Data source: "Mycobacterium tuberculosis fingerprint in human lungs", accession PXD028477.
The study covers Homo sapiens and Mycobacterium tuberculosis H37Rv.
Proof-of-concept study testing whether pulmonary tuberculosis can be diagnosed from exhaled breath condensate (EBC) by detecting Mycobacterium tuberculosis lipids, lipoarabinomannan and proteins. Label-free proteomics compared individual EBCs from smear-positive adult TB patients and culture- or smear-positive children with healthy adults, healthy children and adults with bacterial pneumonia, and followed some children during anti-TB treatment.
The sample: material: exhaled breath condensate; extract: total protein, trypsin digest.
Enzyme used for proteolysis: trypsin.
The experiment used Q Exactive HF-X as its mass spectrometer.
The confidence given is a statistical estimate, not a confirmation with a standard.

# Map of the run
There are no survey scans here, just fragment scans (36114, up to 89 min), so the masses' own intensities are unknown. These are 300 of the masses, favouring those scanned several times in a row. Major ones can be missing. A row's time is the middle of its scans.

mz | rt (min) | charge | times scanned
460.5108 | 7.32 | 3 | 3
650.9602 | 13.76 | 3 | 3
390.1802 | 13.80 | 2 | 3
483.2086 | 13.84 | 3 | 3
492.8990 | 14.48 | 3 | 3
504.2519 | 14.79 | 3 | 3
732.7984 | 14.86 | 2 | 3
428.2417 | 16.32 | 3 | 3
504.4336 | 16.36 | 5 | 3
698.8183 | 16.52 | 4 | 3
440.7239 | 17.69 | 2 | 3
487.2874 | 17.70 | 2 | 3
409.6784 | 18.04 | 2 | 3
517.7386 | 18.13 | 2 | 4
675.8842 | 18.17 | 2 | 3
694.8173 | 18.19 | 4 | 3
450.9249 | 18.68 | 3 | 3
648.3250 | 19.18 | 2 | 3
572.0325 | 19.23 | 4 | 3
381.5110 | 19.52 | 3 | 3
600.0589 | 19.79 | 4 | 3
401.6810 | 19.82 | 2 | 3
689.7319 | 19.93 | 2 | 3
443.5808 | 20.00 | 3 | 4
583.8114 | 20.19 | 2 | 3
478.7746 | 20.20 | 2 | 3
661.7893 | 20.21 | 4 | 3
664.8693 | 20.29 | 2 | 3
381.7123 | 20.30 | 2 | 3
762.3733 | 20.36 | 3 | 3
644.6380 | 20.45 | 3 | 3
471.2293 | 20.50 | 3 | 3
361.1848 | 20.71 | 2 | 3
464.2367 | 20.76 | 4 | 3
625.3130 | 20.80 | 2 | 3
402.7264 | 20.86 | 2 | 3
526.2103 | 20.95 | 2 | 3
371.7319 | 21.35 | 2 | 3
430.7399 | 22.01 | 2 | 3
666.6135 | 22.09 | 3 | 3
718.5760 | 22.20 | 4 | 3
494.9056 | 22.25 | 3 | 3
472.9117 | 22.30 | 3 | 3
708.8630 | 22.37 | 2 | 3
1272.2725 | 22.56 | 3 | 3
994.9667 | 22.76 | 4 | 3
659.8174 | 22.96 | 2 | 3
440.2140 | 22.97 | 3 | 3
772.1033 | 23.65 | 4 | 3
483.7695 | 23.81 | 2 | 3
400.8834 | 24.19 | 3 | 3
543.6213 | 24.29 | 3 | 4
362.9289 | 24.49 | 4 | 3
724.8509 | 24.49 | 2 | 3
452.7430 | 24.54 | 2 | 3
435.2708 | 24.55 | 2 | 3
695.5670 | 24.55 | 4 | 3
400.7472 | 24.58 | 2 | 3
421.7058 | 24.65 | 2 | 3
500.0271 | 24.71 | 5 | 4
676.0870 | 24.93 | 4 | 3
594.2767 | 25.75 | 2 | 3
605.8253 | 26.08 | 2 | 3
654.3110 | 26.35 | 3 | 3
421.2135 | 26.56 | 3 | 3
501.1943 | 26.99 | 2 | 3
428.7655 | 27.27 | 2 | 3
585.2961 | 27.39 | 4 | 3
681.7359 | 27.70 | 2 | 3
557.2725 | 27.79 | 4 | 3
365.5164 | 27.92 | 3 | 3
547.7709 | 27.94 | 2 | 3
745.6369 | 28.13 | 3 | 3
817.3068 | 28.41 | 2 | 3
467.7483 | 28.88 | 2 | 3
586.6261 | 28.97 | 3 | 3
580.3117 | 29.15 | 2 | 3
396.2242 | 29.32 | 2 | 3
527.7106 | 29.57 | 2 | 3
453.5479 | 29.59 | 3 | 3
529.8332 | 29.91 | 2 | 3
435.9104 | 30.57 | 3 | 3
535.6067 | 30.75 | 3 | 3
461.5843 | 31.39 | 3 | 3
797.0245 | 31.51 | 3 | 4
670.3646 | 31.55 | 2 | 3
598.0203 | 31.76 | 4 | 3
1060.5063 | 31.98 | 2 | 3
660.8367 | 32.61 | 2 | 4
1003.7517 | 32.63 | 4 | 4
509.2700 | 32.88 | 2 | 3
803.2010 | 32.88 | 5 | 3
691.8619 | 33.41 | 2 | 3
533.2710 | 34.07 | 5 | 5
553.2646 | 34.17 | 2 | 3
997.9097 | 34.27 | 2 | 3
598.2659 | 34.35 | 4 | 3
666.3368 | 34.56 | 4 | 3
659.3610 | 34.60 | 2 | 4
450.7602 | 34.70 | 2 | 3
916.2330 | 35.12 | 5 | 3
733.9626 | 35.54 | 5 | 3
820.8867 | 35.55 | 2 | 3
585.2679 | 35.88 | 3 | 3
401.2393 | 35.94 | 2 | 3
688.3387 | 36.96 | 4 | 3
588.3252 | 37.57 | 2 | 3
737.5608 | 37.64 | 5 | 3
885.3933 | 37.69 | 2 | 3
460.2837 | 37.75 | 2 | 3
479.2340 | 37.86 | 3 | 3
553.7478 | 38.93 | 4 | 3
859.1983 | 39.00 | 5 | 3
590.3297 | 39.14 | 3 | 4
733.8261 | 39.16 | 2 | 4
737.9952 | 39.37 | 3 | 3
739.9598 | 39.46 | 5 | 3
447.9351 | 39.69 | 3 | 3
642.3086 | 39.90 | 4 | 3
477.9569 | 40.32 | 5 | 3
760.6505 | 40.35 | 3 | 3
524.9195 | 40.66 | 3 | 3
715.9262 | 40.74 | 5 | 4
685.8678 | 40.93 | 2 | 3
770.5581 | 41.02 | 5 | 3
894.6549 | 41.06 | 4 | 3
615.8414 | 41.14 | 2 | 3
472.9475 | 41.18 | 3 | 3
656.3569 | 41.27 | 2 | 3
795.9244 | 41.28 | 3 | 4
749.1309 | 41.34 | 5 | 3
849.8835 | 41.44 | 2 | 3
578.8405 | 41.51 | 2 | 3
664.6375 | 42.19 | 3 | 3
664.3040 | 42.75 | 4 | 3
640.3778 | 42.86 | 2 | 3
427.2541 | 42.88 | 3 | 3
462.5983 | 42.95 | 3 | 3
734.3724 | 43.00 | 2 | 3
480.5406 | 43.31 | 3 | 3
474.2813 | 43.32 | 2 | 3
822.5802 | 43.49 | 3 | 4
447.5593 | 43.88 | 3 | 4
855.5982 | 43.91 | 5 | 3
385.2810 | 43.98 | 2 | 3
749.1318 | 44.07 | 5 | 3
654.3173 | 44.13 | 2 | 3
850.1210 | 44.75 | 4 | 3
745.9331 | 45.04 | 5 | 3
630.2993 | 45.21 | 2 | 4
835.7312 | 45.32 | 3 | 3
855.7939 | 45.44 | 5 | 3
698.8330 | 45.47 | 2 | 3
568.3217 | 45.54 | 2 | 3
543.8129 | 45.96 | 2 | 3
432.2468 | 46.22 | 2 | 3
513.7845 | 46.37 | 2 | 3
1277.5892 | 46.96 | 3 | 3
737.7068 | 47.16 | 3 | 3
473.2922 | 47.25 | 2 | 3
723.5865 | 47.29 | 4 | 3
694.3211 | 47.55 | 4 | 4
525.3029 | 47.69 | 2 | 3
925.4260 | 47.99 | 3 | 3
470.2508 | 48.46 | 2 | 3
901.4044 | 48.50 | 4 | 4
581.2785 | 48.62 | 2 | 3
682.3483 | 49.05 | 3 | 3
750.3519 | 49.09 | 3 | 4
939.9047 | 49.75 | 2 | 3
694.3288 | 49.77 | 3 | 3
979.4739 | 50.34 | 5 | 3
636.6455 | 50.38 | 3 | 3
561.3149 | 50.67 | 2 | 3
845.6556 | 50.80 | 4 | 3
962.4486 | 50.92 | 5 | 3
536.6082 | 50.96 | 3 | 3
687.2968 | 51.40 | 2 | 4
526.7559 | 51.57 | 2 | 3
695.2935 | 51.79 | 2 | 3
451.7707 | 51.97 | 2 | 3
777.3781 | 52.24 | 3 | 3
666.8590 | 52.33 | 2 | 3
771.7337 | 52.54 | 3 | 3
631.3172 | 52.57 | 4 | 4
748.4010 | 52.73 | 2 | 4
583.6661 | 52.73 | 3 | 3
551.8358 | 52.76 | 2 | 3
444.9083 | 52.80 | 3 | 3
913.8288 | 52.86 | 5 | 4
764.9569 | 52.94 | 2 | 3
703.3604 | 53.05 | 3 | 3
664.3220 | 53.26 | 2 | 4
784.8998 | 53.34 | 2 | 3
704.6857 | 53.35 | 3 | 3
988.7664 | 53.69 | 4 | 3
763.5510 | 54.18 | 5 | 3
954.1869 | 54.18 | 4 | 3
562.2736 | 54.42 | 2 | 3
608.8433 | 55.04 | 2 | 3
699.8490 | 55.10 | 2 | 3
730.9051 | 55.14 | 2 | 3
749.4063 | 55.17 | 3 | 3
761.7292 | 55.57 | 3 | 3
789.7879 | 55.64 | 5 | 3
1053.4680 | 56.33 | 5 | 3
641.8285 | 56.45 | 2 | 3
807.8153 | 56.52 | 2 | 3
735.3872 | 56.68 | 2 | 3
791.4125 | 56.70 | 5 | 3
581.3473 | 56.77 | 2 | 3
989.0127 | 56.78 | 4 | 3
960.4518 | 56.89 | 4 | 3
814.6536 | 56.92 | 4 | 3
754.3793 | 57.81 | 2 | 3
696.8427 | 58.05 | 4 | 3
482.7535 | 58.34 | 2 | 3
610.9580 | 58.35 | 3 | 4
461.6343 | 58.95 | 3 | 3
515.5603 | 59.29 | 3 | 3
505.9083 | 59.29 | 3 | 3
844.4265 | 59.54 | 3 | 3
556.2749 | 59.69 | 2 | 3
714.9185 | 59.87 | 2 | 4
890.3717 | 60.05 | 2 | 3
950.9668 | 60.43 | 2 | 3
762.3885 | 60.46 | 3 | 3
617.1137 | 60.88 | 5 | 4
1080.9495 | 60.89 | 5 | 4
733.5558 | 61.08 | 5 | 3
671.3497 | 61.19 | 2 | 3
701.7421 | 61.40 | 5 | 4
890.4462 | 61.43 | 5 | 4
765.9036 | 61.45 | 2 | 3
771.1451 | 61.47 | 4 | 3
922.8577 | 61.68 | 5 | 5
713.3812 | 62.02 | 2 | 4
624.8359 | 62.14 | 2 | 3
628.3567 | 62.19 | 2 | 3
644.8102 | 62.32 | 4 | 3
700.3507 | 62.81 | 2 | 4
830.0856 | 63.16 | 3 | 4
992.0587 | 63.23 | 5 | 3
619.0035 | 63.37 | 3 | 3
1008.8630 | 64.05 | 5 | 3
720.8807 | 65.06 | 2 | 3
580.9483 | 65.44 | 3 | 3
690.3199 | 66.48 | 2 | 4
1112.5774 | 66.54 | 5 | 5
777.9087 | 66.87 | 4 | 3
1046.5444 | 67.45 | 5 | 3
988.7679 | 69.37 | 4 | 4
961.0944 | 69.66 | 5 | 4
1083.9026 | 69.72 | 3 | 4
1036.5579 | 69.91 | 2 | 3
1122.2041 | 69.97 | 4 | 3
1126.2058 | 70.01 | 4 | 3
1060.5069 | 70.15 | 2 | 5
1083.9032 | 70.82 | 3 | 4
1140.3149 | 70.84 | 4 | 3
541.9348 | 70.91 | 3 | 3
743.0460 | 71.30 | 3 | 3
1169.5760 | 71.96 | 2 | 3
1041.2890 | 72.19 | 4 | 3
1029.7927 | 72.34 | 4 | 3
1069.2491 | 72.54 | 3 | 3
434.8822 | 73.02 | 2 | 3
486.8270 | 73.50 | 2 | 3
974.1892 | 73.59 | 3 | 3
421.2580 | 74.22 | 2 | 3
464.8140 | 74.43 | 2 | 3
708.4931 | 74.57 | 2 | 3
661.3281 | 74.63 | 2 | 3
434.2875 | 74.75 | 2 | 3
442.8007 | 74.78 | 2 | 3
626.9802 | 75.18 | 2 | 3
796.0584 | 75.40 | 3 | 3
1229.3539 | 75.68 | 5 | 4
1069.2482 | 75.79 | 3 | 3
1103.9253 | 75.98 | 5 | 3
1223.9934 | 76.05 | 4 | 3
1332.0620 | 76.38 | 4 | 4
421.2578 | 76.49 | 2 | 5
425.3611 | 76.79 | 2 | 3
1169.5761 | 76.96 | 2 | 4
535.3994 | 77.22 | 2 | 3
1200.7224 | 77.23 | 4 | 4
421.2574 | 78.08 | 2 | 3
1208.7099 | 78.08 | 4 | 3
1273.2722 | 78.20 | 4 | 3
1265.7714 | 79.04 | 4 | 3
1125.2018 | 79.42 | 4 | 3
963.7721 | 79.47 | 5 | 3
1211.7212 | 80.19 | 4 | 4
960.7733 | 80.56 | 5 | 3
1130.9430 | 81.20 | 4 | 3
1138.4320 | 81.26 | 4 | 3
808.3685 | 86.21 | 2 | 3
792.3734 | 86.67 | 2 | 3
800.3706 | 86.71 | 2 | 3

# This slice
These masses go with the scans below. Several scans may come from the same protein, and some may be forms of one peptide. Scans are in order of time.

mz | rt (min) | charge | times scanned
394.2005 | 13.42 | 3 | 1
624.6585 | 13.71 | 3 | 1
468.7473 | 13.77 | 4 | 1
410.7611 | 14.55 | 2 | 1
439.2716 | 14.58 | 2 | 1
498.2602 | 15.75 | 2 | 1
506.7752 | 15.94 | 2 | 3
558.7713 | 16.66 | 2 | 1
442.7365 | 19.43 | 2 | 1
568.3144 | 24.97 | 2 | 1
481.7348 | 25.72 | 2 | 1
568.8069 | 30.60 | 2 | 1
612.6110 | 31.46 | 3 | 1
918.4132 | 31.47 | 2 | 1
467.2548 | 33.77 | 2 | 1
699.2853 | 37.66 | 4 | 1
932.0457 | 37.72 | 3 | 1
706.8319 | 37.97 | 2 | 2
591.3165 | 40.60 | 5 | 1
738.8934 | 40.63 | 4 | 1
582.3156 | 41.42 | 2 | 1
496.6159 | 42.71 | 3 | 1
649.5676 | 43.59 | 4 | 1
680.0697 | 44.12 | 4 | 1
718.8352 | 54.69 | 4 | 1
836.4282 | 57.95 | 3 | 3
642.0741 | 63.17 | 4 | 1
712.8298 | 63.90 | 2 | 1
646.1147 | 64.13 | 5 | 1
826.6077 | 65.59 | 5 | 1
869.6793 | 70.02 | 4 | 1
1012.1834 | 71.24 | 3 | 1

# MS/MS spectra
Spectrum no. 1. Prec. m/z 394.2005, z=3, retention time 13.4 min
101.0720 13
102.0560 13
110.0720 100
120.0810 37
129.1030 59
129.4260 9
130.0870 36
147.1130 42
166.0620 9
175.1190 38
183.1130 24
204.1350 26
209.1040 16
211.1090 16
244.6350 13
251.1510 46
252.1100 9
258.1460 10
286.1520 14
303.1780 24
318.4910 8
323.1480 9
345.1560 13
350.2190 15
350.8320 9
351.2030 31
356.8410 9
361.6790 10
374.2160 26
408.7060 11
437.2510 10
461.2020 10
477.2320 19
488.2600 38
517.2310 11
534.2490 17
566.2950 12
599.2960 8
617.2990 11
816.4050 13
Proposed peptides:
  LNHAQEHFGK, 99%
Interpreted peaks:
y1: 147.1130
y2: 204.1350
y3: 351.2030
y4: 488.2600
y4++: 244.6350
y5: 617.2990
y7: 816.4050
y7++: 408.7060
y8++: 477.2320
y8+++: 318.4910
y9++: 534.2490
y1-H2O: 129.1030
y1-NH3: 130.0870
y5-H2O: 599.2960
b2-NH3: 211.1090
int. HA: 209.1040
int. NH: 252.1100
int. NHA: 323.1480
immonium Q: 101.0720
immonium E: 102.0560
immonium H: 110.0720
immonium F: 120.0810

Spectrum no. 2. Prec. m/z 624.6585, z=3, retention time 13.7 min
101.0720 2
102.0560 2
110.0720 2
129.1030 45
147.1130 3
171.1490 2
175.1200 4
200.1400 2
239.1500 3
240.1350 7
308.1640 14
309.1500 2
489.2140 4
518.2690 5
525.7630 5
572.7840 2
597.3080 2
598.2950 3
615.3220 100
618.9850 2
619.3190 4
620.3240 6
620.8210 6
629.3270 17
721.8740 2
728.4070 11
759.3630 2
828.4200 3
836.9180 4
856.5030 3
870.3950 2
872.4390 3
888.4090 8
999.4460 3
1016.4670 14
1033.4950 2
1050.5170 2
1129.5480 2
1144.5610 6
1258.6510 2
Proposed peptides:
  KATEGQGSEQKIPGATNR, 99%
Interpreted peaks:
y1: 175.1200
y5: 518.2690
y6: 615.3220
y7: 728.4070
y8: 856.5030
y14++: 721.8740
y16++: 836.9180
y17++: 872.4390
b2: 200.1400
b8: 759.3630
b9: 888.4090
b10: 1016.4670
b11: 1144.5610
b11++: 572.7840
b12++: 629.3270
b9-H2O: 870.3950
b10-NH3: 999.4460
b12-H2O++: 620.3240
prec-NH3+++: 618.9850
immonium Q: 101.0720
immonium E: 102.0560
prec-NH3+++ isotope: 619.3190
b12-H2O++ isotope: 620.8210

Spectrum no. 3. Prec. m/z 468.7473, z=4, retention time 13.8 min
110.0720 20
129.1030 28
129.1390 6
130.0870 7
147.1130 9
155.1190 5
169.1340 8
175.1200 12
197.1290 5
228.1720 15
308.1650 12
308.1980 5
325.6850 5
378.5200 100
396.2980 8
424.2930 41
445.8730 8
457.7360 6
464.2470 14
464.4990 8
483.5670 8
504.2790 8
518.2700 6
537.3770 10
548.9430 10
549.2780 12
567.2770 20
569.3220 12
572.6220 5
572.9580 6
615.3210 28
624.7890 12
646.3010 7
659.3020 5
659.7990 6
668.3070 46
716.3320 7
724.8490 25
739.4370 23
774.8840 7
Proposed peptides:
  KATEGQGSEQKIPGATNR, 60%
Interpreted peaks:
y1: 175.1200
y5: 518.2700
y6++: 308.1650
b6: 615.3210
prec-H2O++++: 464.2470
prec-H2O++++ isotope: 464.4990

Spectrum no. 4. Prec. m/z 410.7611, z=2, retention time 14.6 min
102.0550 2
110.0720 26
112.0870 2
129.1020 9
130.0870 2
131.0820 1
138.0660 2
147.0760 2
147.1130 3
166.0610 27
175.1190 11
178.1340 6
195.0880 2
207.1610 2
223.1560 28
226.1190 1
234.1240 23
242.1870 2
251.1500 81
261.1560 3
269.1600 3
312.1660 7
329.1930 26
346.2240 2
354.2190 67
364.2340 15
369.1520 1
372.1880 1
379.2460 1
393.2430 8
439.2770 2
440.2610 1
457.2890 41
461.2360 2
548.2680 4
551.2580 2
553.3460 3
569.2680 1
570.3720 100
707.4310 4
Proposed peptides:
  LHLKPGR, 98%
Interpreted peaks:
y1: 175.1190
y3: 329.1930
y4: 457.2890
y5: 570.3720
y6: 707.4310
y6++: 354.2190
b2: 251.1500
b3: 364.2340
y3-NH3: 312.1660
y4-H2O: 439.2770
y4-NH3: 440.2610
y5-NH3: 553.3460
b3-H2O: 346.2240
a2: 223.1560
int. LK: 242.1870
int. HLK: 379.2460
immonium H: 110.0720
immonium R-NH3: 112.0870

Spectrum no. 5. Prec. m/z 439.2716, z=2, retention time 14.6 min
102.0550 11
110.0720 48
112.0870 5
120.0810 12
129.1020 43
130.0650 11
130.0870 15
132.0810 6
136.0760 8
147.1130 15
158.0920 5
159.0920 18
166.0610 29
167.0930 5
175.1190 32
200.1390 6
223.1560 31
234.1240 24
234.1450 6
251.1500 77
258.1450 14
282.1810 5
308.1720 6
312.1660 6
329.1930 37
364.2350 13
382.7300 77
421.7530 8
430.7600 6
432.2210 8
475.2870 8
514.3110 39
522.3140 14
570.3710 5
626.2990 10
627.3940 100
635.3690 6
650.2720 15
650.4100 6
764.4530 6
Against scan 4, the neutral mass is about 57.02 Da heavier. The peaks in common include scan 4's b2, b3, y1 and y3. Shifted by that mass, divided by the ion's charge: scan 4's y4 to 514.3110, y5 to 627.3940, y6 to 764.4530, y6++ to 382.7300.
Proposed peptides:
  LHLK(cam)PGR, 90%
Interpreted peaks:
y1: 175.1190
y3: 329.1930
y4: 514.3110
y5: 627.3940
y6: 764.4530
y6++: 382.7300
b2: 251.1500
b3: 364.2350
y1-NH3: 158.0920
y3-NH3: 312.1660
a2: 223.1560
prec-NH3++: 430.7600
immonium H: 110.0720
immonium R-NH3: 112.0870

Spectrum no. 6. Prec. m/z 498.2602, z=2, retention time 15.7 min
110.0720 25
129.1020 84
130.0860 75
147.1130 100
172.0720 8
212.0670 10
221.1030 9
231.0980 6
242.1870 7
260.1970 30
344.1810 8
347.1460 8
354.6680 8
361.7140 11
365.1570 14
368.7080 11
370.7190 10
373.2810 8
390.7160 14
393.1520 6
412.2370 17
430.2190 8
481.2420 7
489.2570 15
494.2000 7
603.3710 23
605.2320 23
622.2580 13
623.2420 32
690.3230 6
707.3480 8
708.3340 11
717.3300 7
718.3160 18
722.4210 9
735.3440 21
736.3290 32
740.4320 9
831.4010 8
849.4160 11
Proposed peptides:
  GN(-nh3)THTEILK, 60%
Interpreted peaks:
y1: 147.1130
y2: 260.1970
y3: 373.2810
y5: 603.3710
y6: 740.4320
y6++: 370.7190
b4: 393.1520
b5: 494.2000
b6: 623.2420
b7: 736.3290
b8: 849.4160
y1-H2O: 129.1020
y1-NH3: 130.0860
y2-H2O: 242.1870
y6-H2O: 722.4210
y6-H2O++: 361.7140
y7-H2O++: 412.2370
b6-H2O: 605.2320
b7-H2O: 718.3160
b8-H2O: 831.4010
a4: 365.1570
a7: 708.3340
prec-H2O++: 489.2570
int. TE: 231.0980
int. TEI: 344.1810
int. HTEI: 481.2420
immonium H: 110.0720

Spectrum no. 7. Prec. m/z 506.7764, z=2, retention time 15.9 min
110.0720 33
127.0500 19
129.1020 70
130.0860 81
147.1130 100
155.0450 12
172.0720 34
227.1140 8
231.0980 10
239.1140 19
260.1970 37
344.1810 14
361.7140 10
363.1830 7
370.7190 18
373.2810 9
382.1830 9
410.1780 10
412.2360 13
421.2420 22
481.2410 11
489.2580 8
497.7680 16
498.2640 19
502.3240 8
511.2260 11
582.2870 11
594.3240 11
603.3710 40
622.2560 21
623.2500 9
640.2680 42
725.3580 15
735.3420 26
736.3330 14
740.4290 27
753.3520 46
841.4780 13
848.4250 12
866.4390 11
Proposed peptides:
  GNTHTEILK, 99%
Interpreted peaks:
y1: 147.1130
y2: 260.1970
y3: 373.2810
y4: 502.3240
y5: 603.3710
y6: 740.4290
y6++: 370.7190
y7: 841.4780
y7++: 421.2420
b2: 172.0720
b4: 410.1780
b5: 511.2260
b6: 640.2680
b7: 753.3520
b8: 866.4390
y1-H2O: 129.1020
y1-NH3: 130.0860
y6-H2O++: 361.7140
y7-H2O++: 412.2360
b2-NH3: 155.0450
b6-H2O: 622.2560
b7-H2O: 735.3420
b7-NH3: 736.3330
b8-H2O: 848.4250
a4: 382.1830
a7: 725.3580
prec-H2O++: 497.7680
prec-NH3++: 498.2640
int. TE: 231.0980
int. TH: 239.1140
int. TEI: 344.1810
int. HTEI: 481.2410
immonium H: 110.0720

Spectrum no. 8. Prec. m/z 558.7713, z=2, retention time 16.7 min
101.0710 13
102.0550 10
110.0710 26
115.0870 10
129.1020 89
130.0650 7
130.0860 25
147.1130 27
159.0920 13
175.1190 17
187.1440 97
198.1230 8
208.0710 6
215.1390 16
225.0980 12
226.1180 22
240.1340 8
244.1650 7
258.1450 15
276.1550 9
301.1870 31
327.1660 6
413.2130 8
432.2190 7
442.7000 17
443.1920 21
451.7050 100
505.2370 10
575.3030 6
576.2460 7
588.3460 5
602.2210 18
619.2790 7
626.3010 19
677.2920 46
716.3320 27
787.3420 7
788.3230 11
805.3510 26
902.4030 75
Proposed peptides:
  TLPQTC(cam)DGPK, 99%
Interpreted peaks:
y1: 147.1130
y2: 244.1650
y3: 301.1870
y5: 576.2460
y6: 677.2920
y7: 805.3510
y8: 902.4030
y8++: 451.7050
b2: 215.1390
y1-H2O: 129.1020
y1-NH3: 130.0860
y7-H2O: 787.3420
y7-NH3: 788.3230
y8-H2O++: 442.7000
y8-NH3++: 443.1920
a2: 187.1440
int. PQ-CO: 198.1230
int. PQ: 226.1180
int. PQT: 327.1660
int. PQTC(cam)D: 602.2210
immonium Q: 101.0710

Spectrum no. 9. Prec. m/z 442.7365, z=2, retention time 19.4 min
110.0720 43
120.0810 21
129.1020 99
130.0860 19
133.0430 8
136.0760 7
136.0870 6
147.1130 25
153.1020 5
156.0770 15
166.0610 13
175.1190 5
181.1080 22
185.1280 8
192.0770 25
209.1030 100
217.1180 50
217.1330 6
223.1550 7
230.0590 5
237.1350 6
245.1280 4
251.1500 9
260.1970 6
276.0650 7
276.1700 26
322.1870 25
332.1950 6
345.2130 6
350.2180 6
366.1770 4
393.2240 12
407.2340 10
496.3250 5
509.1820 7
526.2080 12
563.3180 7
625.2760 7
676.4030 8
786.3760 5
Proposed peptides:
  C(cam)DIHVLK, 98%
Interpreted peaks:
y1: 147.1130
y2: 260.1970
y4: 496.3250
b2: 276.0650
b4: 526.2080
b5: 625.2760
y1-H2O: 129.1020
y1-NH3: 130.0860
a1: 133.0430
immonium H: 110.0720

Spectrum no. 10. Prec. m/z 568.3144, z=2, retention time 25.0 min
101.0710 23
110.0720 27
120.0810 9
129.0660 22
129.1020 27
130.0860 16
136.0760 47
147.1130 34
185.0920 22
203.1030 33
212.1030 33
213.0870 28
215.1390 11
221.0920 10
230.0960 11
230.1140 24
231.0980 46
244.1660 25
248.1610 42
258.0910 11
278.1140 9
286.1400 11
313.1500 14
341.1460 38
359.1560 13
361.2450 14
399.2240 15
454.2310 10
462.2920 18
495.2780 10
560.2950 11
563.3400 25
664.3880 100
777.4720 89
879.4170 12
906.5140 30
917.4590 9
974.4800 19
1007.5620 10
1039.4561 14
Proposed peptides:
  GATEITTTITK, 99%
Interpreted peaks:
y1: 147.1130
y2: 248.1610
y3: 361.2450
y4: 462.2920
y5: 563.3400
y6: 664.3880
y7: 777.4720
y8: 906.5140
y9: 1007.5620
b2: 129.0660
b3: 230.1140
b4: 359.1560
y1-H2O: 129.1020
y1-NH3: 130.0860
y9-H2O++: 495.2780
b3-H2O: 212.1030
b4-H2O: 341.1460
b5-H2O: 454.2310
a2: 101.0710
int. TT-H2O: 185.0920
int. TT: 203.1030
int. TE-H2O: 213.0870
int. IT: 215.1390
int. TE: 231.0980

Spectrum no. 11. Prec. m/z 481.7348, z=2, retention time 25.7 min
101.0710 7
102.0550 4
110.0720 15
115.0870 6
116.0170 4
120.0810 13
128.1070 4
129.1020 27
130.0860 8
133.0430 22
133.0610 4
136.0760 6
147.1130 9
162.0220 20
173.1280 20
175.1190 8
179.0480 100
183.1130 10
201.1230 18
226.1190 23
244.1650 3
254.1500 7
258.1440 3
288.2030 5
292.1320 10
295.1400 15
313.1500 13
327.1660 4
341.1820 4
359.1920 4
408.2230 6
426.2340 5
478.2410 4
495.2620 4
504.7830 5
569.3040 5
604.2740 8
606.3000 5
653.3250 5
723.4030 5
Proposed peptides:
  VTASPQSLC(cam), 99%
Interpreted peaks:
y1: 179.0480
y2: 292.1320
y5: 604.2740
b2: 201.1230
b4: 359.1920
b2-H2O: 183.1130
b3-H2O: 254.1500
b4-H2O: 341.1820
b7-H2O: 653.3250
a2: 173.1280
a3: 244.1650
int. PQ: 226.1190
int. SPQ-H2O: 295.1400
int. SPQ: 313.1500
int. PQSL: 426.2340
immonium Q: 101.0710
immonium C(cam): 133.0430

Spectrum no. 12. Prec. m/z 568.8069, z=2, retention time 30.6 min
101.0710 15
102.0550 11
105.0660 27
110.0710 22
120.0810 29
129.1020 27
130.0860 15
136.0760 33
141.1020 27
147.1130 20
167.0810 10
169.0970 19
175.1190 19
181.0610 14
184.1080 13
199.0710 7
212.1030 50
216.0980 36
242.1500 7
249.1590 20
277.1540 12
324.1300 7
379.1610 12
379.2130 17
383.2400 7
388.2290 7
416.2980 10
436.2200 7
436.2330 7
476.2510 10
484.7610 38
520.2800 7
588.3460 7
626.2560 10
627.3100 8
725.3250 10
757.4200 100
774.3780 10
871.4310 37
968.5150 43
Proposed peptides:
  PAPNPEDLKR, 99%
Interpreted peaks:
y1: 175.1190
y3: 416.2980
y6: 757.4200
y6++: 379.2130
y7++: 436.2330
y8: 968.5150
y8++: 484.7610
y9++: 520.2800
b2: 169.0970
y8-NH3++: 476.2510
a2: 141.1020
immonium E: 102.0550

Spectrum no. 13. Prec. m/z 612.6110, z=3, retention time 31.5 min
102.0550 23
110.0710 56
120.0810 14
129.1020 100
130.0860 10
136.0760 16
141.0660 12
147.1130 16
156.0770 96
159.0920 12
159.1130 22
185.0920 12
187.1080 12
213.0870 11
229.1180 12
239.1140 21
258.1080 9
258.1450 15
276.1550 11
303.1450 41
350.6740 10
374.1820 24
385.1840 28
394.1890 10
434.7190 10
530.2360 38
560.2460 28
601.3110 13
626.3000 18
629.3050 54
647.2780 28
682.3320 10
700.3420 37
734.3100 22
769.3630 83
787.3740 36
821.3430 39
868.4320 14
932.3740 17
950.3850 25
Proposed peptides:
  HTFSGVASVESSSGEAFH, 99%
Interpreted peaks:
y1: 156.0770
y2: 303.1450
y3: 374.1820
y5: 560.2460
y6: 647.2780
y7: 734.3100
y8: 821.3430
y9: 950.3850
b2: 239.1140
b5: 530.2360
b6: 629.3050
b7: 700.3420
b7++: 350.6740
b8: 787.3740
b8++: 394.1890
y9-H2O: 932.3740
b7-H2O: 682.3320
b8-H2O: 769.3630
b8-H2O++: 385.1840
b9-H2O: 868.4320
b9-H2O++: 434.7190
a6: 601.3110
int. SV-CO: 159.1130
int. SV: 187.1080
int. VE: 229.1180
int. GEA: 258.1080
int. VAS: 258.1450
immonium E: 102.0550
immonium H: 110.0710
immonium F: 120.0810

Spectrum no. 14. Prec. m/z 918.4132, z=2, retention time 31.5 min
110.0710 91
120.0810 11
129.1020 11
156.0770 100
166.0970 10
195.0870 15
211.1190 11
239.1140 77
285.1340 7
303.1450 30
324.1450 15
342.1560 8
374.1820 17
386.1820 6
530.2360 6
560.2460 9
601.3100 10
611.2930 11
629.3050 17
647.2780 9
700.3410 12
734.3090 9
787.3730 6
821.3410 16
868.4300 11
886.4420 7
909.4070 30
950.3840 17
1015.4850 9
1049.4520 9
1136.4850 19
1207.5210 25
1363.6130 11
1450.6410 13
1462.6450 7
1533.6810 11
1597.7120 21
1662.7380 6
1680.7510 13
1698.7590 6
The same neutral mass as scan 13, at another charge and at about the same time. Recurring here: scan 13's y1, y2, y3, y5, y6, y7, y8 and y9.
Proposed peptides:
  HTFSGVASVESSSGEAFH, 99%
Interpreted peaks:
y1: 156.0770
y2: 303.1450
y3: 374.1820
y5: 560.2460
y6: 647.2780
y7: 734.3090
y8: 821.3410
y9: 950.3840
y10: 1049.4520
y11: 1136.4850
y12: 1207.5210
y14: 1363.6130
y15: 1450.6410
y16: 1597.7120
y17: 1698.7590
b2: 239.1140
b3: 386.1820
b5: 530.2360
b6: 629.3050
b7: 700.3410
b8: 787.3730
b9: 886.4420
b10: 1015.4850
b15: 1462.6450
b16: 1533.6810
b17: 1680.7510
y2-H2O: 285.1340
b6-H2O: 611.2930
b9-H2O: 868.4300
b17-H2O: 1662.7380
a2: 211.1190
a6: 601.3100
prec-H2O++: 909.4070
immonium H: 110.0710
immonium F: 120.0810

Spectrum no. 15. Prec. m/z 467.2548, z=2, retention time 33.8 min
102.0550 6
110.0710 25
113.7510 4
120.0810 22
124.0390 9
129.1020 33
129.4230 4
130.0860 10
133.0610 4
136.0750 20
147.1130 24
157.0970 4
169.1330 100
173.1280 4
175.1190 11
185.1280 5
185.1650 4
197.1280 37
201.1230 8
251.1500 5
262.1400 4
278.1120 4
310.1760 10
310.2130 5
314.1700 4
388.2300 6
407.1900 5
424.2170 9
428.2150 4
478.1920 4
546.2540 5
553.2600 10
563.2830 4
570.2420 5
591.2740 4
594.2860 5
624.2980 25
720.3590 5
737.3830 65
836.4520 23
Proposed peptides:
  PVLAENYK, 99%
Interpreted peaks:
y1: 147.1130
y2: 310.1760
y3: 424.2170
y4: 553.2600
y5: 624.2980
y6: 737.3830
y7: 836.4520
b2: 197.1280
b3: 310.2130
y1-H2O: 129.1020
y1-NH3: 130.0860
y3-NH3: 407.1900
y6-NH3: 720.3590
a2: 169.1330
int. LA: 185.1280
int. NY: 278.1120
int. LAE: 314.1700
int. LAEN: 428.2150
int. AENY: 478.1920
immonium E: 102.0550
immonium Y: 136.0750

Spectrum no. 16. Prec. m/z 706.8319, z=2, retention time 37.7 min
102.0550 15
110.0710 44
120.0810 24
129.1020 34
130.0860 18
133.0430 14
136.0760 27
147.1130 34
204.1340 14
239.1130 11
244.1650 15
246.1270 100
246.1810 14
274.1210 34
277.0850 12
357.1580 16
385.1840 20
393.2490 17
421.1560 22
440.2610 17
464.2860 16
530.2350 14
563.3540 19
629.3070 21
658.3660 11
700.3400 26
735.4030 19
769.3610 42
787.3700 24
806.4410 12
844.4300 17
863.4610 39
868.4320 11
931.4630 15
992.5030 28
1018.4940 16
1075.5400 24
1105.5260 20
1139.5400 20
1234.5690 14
Proposed peptides:
  C(cam)LM(ox)EGAGDVAFVK, 99%
Interpreted peaks:
y1: 147.1130
y2: 246.1810
y3: 393.2490
y4: 464.2860
y5: 563.3540
y7: 735.4030
y8: 806.4410
y9: 863.4610
y10: 992.5030
y11: 1139.5400
b2: 274.1210
b3: 421.1560
y1-H2O: 129.1020
y1-NH3: 130.0860
y11-CH4SO: 1075.5400
b3-CH4SO: 357.1580
a1: 133.0430
a2: 246.1270
int. M(ox)E: 277.0850
immonium E: 102.0550
immonium F: 120.0810
Probably mixed in: HTFSGVASVESSSGEAFHVGK (3+), giving y2 204.1340, b2 239.1130, y4 440.2610, b5 530.2350, b6 629.3070, y6 658.3660, b7 700.3400, b8 787.3700, y8 844.4300, y9 931.4630, y10 1018.4940, y11 1105.5260, y12 1234.5690

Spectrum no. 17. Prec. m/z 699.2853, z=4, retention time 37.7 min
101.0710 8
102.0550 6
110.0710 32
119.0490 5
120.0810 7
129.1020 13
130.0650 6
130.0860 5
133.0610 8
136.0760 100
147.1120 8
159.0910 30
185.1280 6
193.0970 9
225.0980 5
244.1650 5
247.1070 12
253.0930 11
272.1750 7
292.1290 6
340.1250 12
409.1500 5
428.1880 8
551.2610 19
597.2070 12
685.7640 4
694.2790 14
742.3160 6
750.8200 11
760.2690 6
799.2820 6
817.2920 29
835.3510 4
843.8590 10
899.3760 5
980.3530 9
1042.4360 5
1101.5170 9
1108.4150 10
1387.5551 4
Proposed peptides:
  DHSPC(cam)YGYQWLSEEHQDAYHSAN, 99%
Interpreted peaks:
y1: 133.0610
y4: 428.1880
y9: 1042.4360
y12: 1387.5551
y12++: 694.2790
y13++: 750.8200
y14++: 843.8590
b2: 253.0930
b3: 340.1250
b5: 597.2070
b6: 760.2690
b7: 817.2920
b7++: 409.1500
b8: 980.3530
b9: 1108.4150
y12-NH3++: 685.7640
y15-NH3++: 899.3760
b7-H2O: 799.2820
a2: 225.0980
int. YQ: 292.1290
immonium Q: 101.0710
immonium E: 102.0550
immonium H: 110.0710
immonium Y: 136.0760
immonium W: 159.0910

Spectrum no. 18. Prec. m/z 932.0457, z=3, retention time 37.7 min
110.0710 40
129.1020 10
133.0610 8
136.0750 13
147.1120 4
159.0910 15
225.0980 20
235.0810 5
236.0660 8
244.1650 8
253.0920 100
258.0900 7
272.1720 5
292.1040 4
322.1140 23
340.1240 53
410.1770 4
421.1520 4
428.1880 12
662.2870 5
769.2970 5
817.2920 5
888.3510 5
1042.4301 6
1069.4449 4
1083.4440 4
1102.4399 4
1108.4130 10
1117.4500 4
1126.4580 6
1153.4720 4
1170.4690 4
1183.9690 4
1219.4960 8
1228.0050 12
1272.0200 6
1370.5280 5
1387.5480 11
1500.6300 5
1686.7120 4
The same neutral mass as scan 17, at another charge and at about the same time. Recurring here: scan 17's b2, b3, b7, b9, y1, y4, y9 and y12.
Proposed peptides:
  DHSPC(cam)YGYQWLSEEHQDAYHSAN, 99%
Interpreted peaks:
y1: 133.0610
y4: 428.1880
y6: 662.2870
y9: 1042.4301
y12: 1387.5480
y13: 1500.6300
y14: 1686.7120
y20++: 1228.0050
b2: 253.0920
b3: 340.1240
b7: 817.2920
b9: 1108.4130
b18++: 1102.4399
b19++: 1183.9690
y4-H2O: 410.1770
y8-NH3: 888.3510
y10-H2O: 1153.4720
y12-NH3: 1370.5280
y19-H2O++: 1170.4690
y20-NH3++: 1219.4960
b2-H2O: 235.0810
b3-H2O: 322.1140
a2: 225.0980
int. PC(cam): 258.0900
int. PC(cam)Y: 421.1520
int. PC(cam)YGYQ: 769.2970
immonium H: 110.0710
immonium Y: 136.0750
immonium W: 159.0910

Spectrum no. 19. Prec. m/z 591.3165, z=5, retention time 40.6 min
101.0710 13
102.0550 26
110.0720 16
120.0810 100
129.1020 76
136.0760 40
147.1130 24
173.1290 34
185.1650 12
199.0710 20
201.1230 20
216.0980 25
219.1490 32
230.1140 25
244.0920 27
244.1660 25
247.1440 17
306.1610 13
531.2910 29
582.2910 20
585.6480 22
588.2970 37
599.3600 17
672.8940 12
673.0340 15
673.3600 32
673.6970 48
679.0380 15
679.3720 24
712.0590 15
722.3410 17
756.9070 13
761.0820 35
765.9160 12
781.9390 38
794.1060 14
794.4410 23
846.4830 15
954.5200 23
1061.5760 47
Proposed peptides:
  NEESLVFVQTDKPIYKPEQTVK(cam)FR, 30%
Interpreted peaks:
y8: 1061.5760
y8++: 531.2910
y12++: 781.9390
y16+++: 679.0380
y17+++: 712.0590
y18+++: 761.0820
y19+++: 794.1060
b2: 244.0920
a2: 216.0980
int. PIYKP: 599.3600
immonium Q: 101.0710
immonium E: 102.0550
immonium F: 120.0810
immonium Y: 136.0760
y16+++ isotope: 679.3720
y19+++ isotope: 794.4410

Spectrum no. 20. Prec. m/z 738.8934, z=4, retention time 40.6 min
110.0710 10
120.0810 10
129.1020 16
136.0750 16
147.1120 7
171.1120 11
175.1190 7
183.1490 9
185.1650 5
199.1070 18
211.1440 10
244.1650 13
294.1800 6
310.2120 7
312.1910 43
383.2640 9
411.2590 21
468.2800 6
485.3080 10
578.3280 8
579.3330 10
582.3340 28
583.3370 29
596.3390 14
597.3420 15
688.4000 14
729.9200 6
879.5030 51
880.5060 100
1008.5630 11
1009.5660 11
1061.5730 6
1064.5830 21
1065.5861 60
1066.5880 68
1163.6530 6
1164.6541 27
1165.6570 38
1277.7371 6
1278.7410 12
Proposed peptides: no confident match

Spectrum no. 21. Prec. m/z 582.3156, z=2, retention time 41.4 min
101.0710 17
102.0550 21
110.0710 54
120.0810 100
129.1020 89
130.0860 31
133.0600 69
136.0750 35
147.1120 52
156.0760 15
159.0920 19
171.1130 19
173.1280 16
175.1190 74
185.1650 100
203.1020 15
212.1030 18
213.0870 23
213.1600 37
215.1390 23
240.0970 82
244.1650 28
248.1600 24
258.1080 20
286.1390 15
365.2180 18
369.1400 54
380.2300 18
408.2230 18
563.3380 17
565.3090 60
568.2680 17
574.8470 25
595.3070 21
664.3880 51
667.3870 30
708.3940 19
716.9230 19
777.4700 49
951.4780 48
Compared with scan 10, this peptide measures about 28.00 Da heavier. Recurring here: that scan's y1, y2, y5, y6 and y7.
Proposed peptides:
  (fo)-GATEITTTITK, 75%
  GAT(fo)EITTTITK, 10%
The site of the modification is ambiguous.
Interpreted peaks (first sequence):
y1: 147.1120
y2: 248.1600
y5: 563.3380
y6: 664.3880
y7: 777.4700
b3: 258.1080
y1-H2O: 129.1020
y1-NH3: 130.0860
y7-H2O++: 380.2300
b3-H2O: 240.0970
b4-H2O: 369.1400
immonium E: 102.0550

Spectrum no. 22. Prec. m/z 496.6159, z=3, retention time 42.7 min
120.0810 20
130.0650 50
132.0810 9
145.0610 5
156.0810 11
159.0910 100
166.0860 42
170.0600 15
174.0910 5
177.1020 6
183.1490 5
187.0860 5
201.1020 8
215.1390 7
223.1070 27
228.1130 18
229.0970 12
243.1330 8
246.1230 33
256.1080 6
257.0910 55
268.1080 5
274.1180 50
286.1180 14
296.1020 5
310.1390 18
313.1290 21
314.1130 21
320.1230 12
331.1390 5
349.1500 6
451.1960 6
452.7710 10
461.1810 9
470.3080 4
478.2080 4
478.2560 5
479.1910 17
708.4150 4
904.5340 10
Proposed peptides:
  LEMPLPVTHPVVR, 45%
Interpreted peaks:
y4: 470.3080
y6: 708.4150
y8: 904.5340
y8++: 452.7710
b2: 243.1330
a2: 215.1390

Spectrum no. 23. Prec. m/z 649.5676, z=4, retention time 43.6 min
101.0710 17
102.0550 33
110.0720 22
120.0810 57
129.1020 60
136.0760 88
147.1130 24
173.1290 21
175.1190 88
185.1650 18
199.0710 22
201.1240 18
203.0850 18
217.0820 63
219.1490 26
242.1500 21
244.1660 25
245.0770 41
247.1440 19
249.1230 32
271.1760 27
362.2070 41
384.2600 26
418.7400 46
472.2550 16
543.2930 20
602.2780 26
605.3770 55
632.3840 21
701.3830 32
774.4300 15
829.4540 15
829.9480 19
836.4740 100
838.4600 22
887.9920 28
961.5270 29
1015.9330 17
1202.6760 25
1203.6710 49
Proposed peptides:
  KSVDD(cam)YQEC(cam)YLAMVPSHAVVAR, 15%
  KSVD(cam)DYQEC(cam)YLAMVPSHAVVAR, 15%
  K(cam)SVDDYQEC(cam)YLAMVPSHAVVAR, 10%
The site of the modification is ambiguous.
Interpreted peaks (first sequence):
y1: 175.1190
y7+++: 247.1440
y8: 836.4740
y8++: 418.7400
b5: 602.2780
immonium Q: 101.0710
immonium E: 102.0550
immonium H: 110.0720
immonium Y: 136.0760

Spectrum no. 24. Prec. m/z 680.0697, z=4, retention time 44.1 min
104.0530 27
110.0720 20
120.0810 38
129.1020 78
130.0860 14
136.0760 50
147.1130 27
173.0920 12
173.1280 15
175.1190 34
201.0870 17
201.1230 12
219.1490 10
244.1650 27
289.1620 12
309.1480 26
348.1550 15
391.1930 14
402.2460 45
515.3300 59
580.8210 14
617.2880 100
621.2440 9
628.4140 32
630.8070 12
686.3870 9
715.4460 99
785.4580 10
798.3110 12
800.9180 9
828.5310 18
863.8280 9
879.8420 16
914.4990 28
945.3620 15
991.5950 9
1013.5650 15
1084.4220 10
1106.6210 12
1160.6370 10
Proposed peptides:
  CCTKPESERM(ox)PCTEDYLSLILNR, 75%
  CCTKP(ox)ESERMPCTEDYLSLILNR, 10%
  CCTKPESERMP(ox)CTEDYLSLILNR, 10%
The site of the modification is ambiguous.
Interpreted peaks (first sequence):
y1: 175.1190
y2: 289.1620
y3: 402.2460
y4: 515.3300
y5: 628.4140
y6: 715.4460
y7: 828.5310
y8: 991.5950
y9: 1106.6210
b15++: 863.8280
b16++: 945.3620
int. LS-CO: 173.1280
int. LS: 201.1230
immonium M: 104.0530
immonium Y: 136.0760

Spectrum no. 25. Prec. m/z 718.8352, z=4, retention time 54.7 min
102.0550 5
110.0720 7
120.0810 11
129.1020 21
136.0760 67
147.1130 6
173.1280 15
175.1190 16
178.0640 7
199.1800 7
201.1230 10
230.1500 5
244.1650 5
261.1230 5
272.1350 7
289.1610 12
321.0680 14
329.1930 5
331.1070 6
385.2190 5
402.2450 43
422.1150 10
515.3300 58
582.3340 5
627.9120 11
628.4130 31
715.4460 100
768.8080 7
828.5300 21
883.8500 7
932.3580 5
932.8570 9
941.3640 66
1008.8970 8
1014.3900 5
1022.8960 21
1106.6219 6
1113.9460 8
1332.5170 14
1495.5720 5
Proposed peptides:
  C(cam)C(cam)TKPESERMPC(cam)TEDYLSLILNR, 99%
Interpreted peaks:
y1: 175.1190
y2: 289.1610
y3: 402.2450
y4: 515.3300
y5: 628.4130
y6: 715.4460
y7: 828.5300
y9: 1106.6219
b2: 321.0680
b3: 422.1150
b12++: 768.8080
b14++: 883.8500
b15++: 941.3640
b15+++: 627.9120
b16++: 1022.8960
y2-NH3: 272.1350
y3-NH3: 385.2190
b15-H2O++: 932.3580
b15-NH3++: 932.8570
b16-NH3++: 1014.3900
b18-H2O++: 1113.9460
int. LS-CO: 173.1280
int. LS: 201.1230
int. TK: 230.1500
immonium E: 102.0550
immonium Y: 136.0760

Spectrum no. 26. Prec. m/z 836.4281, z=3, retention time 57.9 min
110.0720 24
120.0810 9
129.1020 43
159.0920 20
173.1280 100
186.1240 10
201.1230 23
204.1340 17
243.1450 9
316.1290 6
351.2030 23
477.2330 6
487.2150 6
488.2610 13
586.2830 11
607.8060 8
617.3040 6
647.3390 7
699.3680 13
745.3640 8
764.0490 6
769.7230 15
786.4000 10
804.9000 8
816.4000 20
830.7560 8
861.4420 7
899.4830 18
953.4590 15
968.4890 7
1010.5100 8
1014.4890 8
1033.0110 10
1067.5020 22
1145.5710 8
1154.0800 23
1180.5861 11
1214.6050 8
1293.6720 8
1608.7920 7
Against scan 1, this peptide measures about 1326.68 Da heavier. Recurring here: scan 1's y2, y3, y4, y5, y7 and y8++.
Proposed peptides:
  TVGGKEDVIWELLNHAQEHFGK, 99%
Interpreted peaks:
y2: 204.1340
y3: 351.2030
y4: 488.2610
y5: 617.3040
y6: 745.3640
y7: 816.4000
y8: 953.4590
y8++: 477.2330
y9: 1067.5020
y10: 1180.5861
y11: 1293.6720
y11++: 647.3390
y13: 1608.7920
y13++: 804.9000
y14++: 861.4420
y16++: 968.4890
y17++: 1033.0110
y20++: 1154.0800
y20+++: 769.7230
b2: 201.1230
b8: 786.4000
b9: 899.4830
b11: 1214.6050
b11++: 607.8060
b18++: 1010.5100
y1-H2O: 129.1020
y2-H2O: 186.1240
y20-NH3++: 1145.5710
a2: 173.1280
prec-NH3+++: 830.7560
int. GGK: 243.1450
int. WE: 316.1290
immonium H: 110.0720
immonium F: 120.0810
immonium W: 159.0920

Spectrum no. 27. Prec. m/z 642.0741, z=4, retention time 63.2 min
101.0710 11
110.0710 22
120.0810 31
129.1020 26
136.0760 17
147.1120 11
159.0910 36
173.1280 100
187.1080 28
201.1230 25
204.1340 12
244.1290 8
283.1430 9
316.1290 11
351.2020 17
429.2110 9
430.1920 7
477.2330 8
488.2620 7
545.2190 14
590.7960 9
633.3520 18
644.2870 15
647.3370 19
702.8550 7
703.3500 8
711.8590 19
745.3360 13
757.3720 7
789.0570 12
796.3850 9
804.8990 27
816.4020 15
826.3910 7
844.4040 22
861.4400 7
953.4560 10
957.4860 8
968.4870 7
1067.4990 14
Against scan 26, this peptide measures about 58.00 Da heavier. The peaks in common include that scan's y7, y8, y8++, y9, y11++, y13++, y14++ and y16++. Moved by the same mass, divided by the ion's charge: that scan's b8 to 844.4040, b9 to 957.4860, y20+++ to 789.0570.
Proposed peptides:
  TVGGK(cm)EDVIWELLNHAQEHFGK, 70%
Interpreted peaks:
y1: 147.1120
y2: 204.1340
y3: 351.2020
y4: 488.2620
y7: 816.4020
y8: 953.4560
y8++: 477.2330
y9: 1067.4990
y10++: 590.7960
y11++: 647.3370
y12++: 711.8590
y13++: 804.8990
y14++: 861.4400
y16++: 968.4870
y20+++: 789.0570
b2: 201.1230
b7: 745.3360
b8: 844.4040
b9: 957.4860
y1-H2O: 129.1020
y2-NH3: 187.1080
y12-H2O++: 702.8550
y12-NH3++: 703.3500
y13-NH3++: 796.3850
b8-H2O: 826.3910
a2: 173.1280
int. GK(cm): 244.1290
int. WE: 316.1290
int. IWE: 429.2110
int. GGK(cm)E: 430.1920
immonium Q: 101.0710
immonium H: 110.0710
immonium F: 120.0810
immonium W: 159.0910

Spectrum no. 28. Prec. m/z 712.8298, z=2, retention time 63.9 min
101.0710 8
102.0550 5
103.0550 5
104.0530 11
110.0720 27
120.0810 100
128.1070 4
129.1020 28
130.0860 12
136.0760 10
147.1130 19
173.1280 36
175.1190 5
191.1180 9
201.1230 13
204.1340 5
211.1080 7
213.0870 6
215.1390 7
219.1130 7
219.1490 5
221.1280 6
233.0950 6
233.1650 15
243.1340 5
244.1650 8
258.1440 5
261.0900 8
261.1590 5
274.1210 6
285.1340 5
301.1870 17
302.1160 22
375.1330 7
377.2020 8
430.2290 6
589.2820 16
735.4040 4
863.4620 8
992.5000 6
Proposed peptides:
  (fo)-C(cam)LMEGAGDVAFVK, 35%
Interpreted peaks:
y1: 147.1130
y7: 735.4040
y9: 863.4620
y10: 992.5000
b2: 302.1160
y1-H2O: 129.1020
y1-NH3: 130.0860
a2: 274.1210
immonium E: 102.0550
immonium M: 104.0530
immonium F: 120.0810

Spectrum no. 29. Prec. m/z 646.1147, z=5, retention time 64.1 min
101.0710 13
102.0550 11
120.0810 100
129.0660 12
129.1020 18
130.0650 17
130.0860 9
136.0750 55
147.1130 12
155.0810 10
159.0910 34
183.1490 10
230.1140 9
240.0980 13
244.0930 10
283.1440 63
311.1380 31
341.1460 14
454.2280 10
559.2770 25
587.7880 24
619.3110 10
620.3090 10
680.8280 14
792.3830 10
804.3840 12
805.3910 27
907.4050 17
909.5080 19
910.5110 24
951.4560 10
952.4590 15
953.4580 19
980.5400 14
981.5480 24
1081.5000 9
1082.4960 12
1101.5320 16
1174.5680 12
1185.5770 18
Proposed peptides:
  FSSHVSGTLGQFYQDVLWGPLDTADDSKR, 90%
Interpreted peaks:
y7: 792.3830
y8: 907.4050
y10++: 559.2770
y11: 1174.5680
y11++: 587.7880
y12++: 680.8280
b11: 1101.5320
int. GP: 155.0810
int. QD: 244.0930
int. FY-CO: 283.1440
int. FY: 311.1380
immonium Q: 101.0710
immonium F: 120.0810
immonium Y: 136.0750
immonium W: 159.0910

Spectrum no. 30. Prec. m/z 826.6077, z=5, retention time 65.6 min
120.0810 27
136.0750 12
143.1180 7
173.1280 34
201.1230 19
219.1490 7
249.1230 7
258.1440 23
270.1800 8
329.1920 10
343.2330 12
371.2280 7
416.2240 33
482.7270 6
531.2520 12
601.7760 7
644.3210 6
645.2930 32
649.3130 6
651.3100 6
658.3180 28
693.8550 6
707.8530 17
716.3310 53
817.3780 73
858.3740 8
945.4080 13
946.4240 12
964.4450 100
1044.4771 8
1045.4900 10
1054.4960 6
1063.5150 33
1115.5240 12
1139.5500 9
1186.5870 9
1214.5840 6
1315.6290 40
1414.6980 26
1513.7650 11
Proposed peptides:
  DQHHLGSPSRLSVGEQPDVTHDPYEFLQSPEPAASAKT as its M+1 isotope, 55%
  ISGLM(ox)PGGASEVVTLSDC(cam)SHFDLAVEVENQGVFQPLPGR, 10%
More than one peptide fits the precursor and some of the fragments.
Source protein: Bromodomain-containing protein 9 (BRD9, Q9H8M2), if the peptide is right
Interpreted peaks (first sequence):
b10: 1115.5240
b12: 1315.6290
b12++: 658.3180
b13: 1414.6980
b13++: 707.8530
b12-H2O++: 649.3130
immonium F: 120.0810
immonium Y: 136.0750

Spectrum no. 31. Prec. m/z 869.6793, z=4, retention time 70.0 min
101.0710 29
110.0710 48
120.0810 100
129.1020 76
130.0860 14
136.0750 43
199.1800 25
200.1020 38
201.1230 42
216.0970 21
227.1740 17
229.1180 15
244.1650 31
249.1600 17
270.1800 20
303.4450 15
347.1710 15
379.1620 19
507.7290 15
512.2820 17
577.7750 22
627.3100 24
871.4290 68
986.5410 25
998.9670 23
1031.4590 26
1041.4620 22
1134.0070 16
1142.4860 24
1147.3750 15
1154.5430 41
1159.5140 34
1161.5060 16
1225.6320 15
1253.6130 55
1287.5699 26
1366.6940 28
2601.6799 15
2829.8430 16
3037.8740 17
Proposed peptides:
  DLGEEHFK(fo)GLVLIAFSQYLQQC(cam)PFDEHVK, 40%
Interpreted peaks:
y4: 512.2820
y5: 627.3100
y7: 871.4290
y8: 1031.4590
y9: 1159.5140
y10: 1287.5699
y16++: 998.9670
b2: 229.1180
b9: 1041.4620
b10: 1154.5430
b10++: 577.7750
b11: 1253.6130
b12: 1366.6940
y1-H2O: 129.1020
y1-NH3: 130.0860
y9-NH3: 1142.4860
a2: 201.1230
int. LI-CO: 199.1800
int. SQ: 216.0970
int. LI: 227.1740
int. GLV: 270.1800
int. SQY: 379.1620
immonium Q: 101.0710
immonium H: 110.0710
immonium F: 120.0810
immonium Y: 136.0750

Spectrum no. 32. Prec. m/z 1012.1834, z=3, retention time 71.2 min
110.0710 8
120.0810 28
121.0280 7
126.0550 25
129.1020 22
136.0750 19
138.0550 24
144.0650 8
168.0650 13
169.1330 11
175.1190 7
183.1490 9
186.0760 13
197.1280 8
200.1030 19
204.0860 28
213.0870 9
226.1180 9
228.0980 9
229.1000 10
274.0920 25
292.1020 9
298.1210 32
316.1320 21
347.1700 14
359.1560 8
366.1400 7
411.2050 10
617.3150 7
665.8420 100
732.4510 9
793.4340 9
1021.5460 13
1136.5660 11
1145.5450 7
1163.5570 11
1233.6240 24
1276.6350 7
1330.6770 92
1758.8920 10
Proposed peptides:
  GTEAVGSTFLEAIPMSLPPDVEFNRPFL, 90%
Interpreted peaks:
y6: 793.4340
y8: 1021.5460
y9: 1136.5660
y10: 1233.6240
y10++: 617.3150
y11: 1330.6770
y11++: 665.8420
y15: 1758.8920
b4: 359.1560
b12: 1163.5570
b13: 1276.6350
b12-H2O: 1145.5450
int. PD: 213.0870
int. PM: 229.1000
int. PMS-H2O: 298.1210
int. PMS: 316.1320
immonium F: 120.0810

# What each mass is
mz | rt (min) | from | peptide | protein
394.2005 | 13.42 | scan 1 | LNHAQEHFGK | -
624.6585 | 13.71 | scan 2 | KATEGQGSEQKIPGATNR | -
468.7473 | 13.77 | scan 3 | KATEGQGSEQKIPGATNR (uncertain) | -
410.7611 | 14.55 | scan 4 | LHLKPGR | -
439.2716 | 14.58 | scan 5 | LHLK(cam)PGR | -
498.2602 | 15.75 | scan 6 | GN(-nh3)THTEILK (uncertain) | -
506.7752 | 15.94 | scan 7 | GNTHTEILK | -
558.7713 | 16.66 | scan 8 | TLPQTC(cam)DGPK | -
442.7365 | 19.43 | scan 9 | C(cam)DIHVLK | -
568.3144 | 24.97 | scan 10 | GATEITTTITK | -
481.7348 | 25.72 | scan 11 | VTASPQSLC(cam) | -
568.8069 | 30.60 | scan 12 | PAPNPEDLKR | -
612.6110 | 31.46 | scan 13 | HTFSGVASVESSSGEAFH | -
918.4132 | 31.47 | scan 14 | HTFSGVASVESSSGEAFH | -
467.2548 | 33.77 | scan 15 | PVLAENYK | -
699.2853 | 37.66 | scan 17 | DHSPC(cam)YGYQWLSEEHQDAYHSAN | -
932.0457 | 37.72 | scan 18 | DHSPC(cam)YGYQWLSEEHQDAYHSAN | -
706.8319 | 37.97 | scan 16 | C(cam)LM(ox)EGAGDVAFVK | -
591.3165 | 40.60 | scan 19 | NEESLVFVQTDKPIYKPEQTVK(cam)FR (only a guess) | -
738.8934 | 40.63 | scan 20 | unknown | -
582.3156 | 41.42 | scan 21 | (fo)-GATEITTTITK (site uncertain) | -
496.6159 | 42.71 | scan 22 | LEMPLPVTHPVVR (only a guess) | -
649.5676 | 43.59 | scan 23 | KSVDD(cam)YQEC(cam)YLAMVPSHAVVAR (only a guess) | -
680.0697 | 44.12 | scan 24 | CCTKPESERM(ox)PCTEDYLSLILNR (site uncertain) | -
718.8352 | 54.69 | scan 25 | C(cam)C(cam)TKPESERMPC(cam)TEDYLSLILNR | -
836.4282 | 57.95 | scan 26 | TVGGKEDVIWELLNHAQEHFGK | -
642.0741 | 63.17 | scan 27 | TVGGK(cm)EDVIWELLNHAQEHFGK (uncertain) | -
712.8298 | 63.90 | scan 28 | (fo)-C(cam)LMEGAGDVAFVK (only a guess) | -
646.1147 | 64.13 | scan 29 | FSSHVSGTLGQFYQDVLWGPLDTADDSKR | -
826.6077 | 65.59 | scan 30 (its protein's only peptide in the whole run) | DQHHLGSPSRLSVGEQPDVTHDPYEFLQSPEPAASAKT as its M+1 isotope (uncertain) | BRD9, if the peptide is right (rests on one peptide)
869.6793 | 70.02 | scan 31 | DLGEEHFK(fo)GLVLIAFSQYLQQC(cam)PFDEHVK (only a guess) | -
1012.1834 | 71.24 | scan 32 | GTEAVGSTFLEAIPMSLPPDVEFNRPFL | -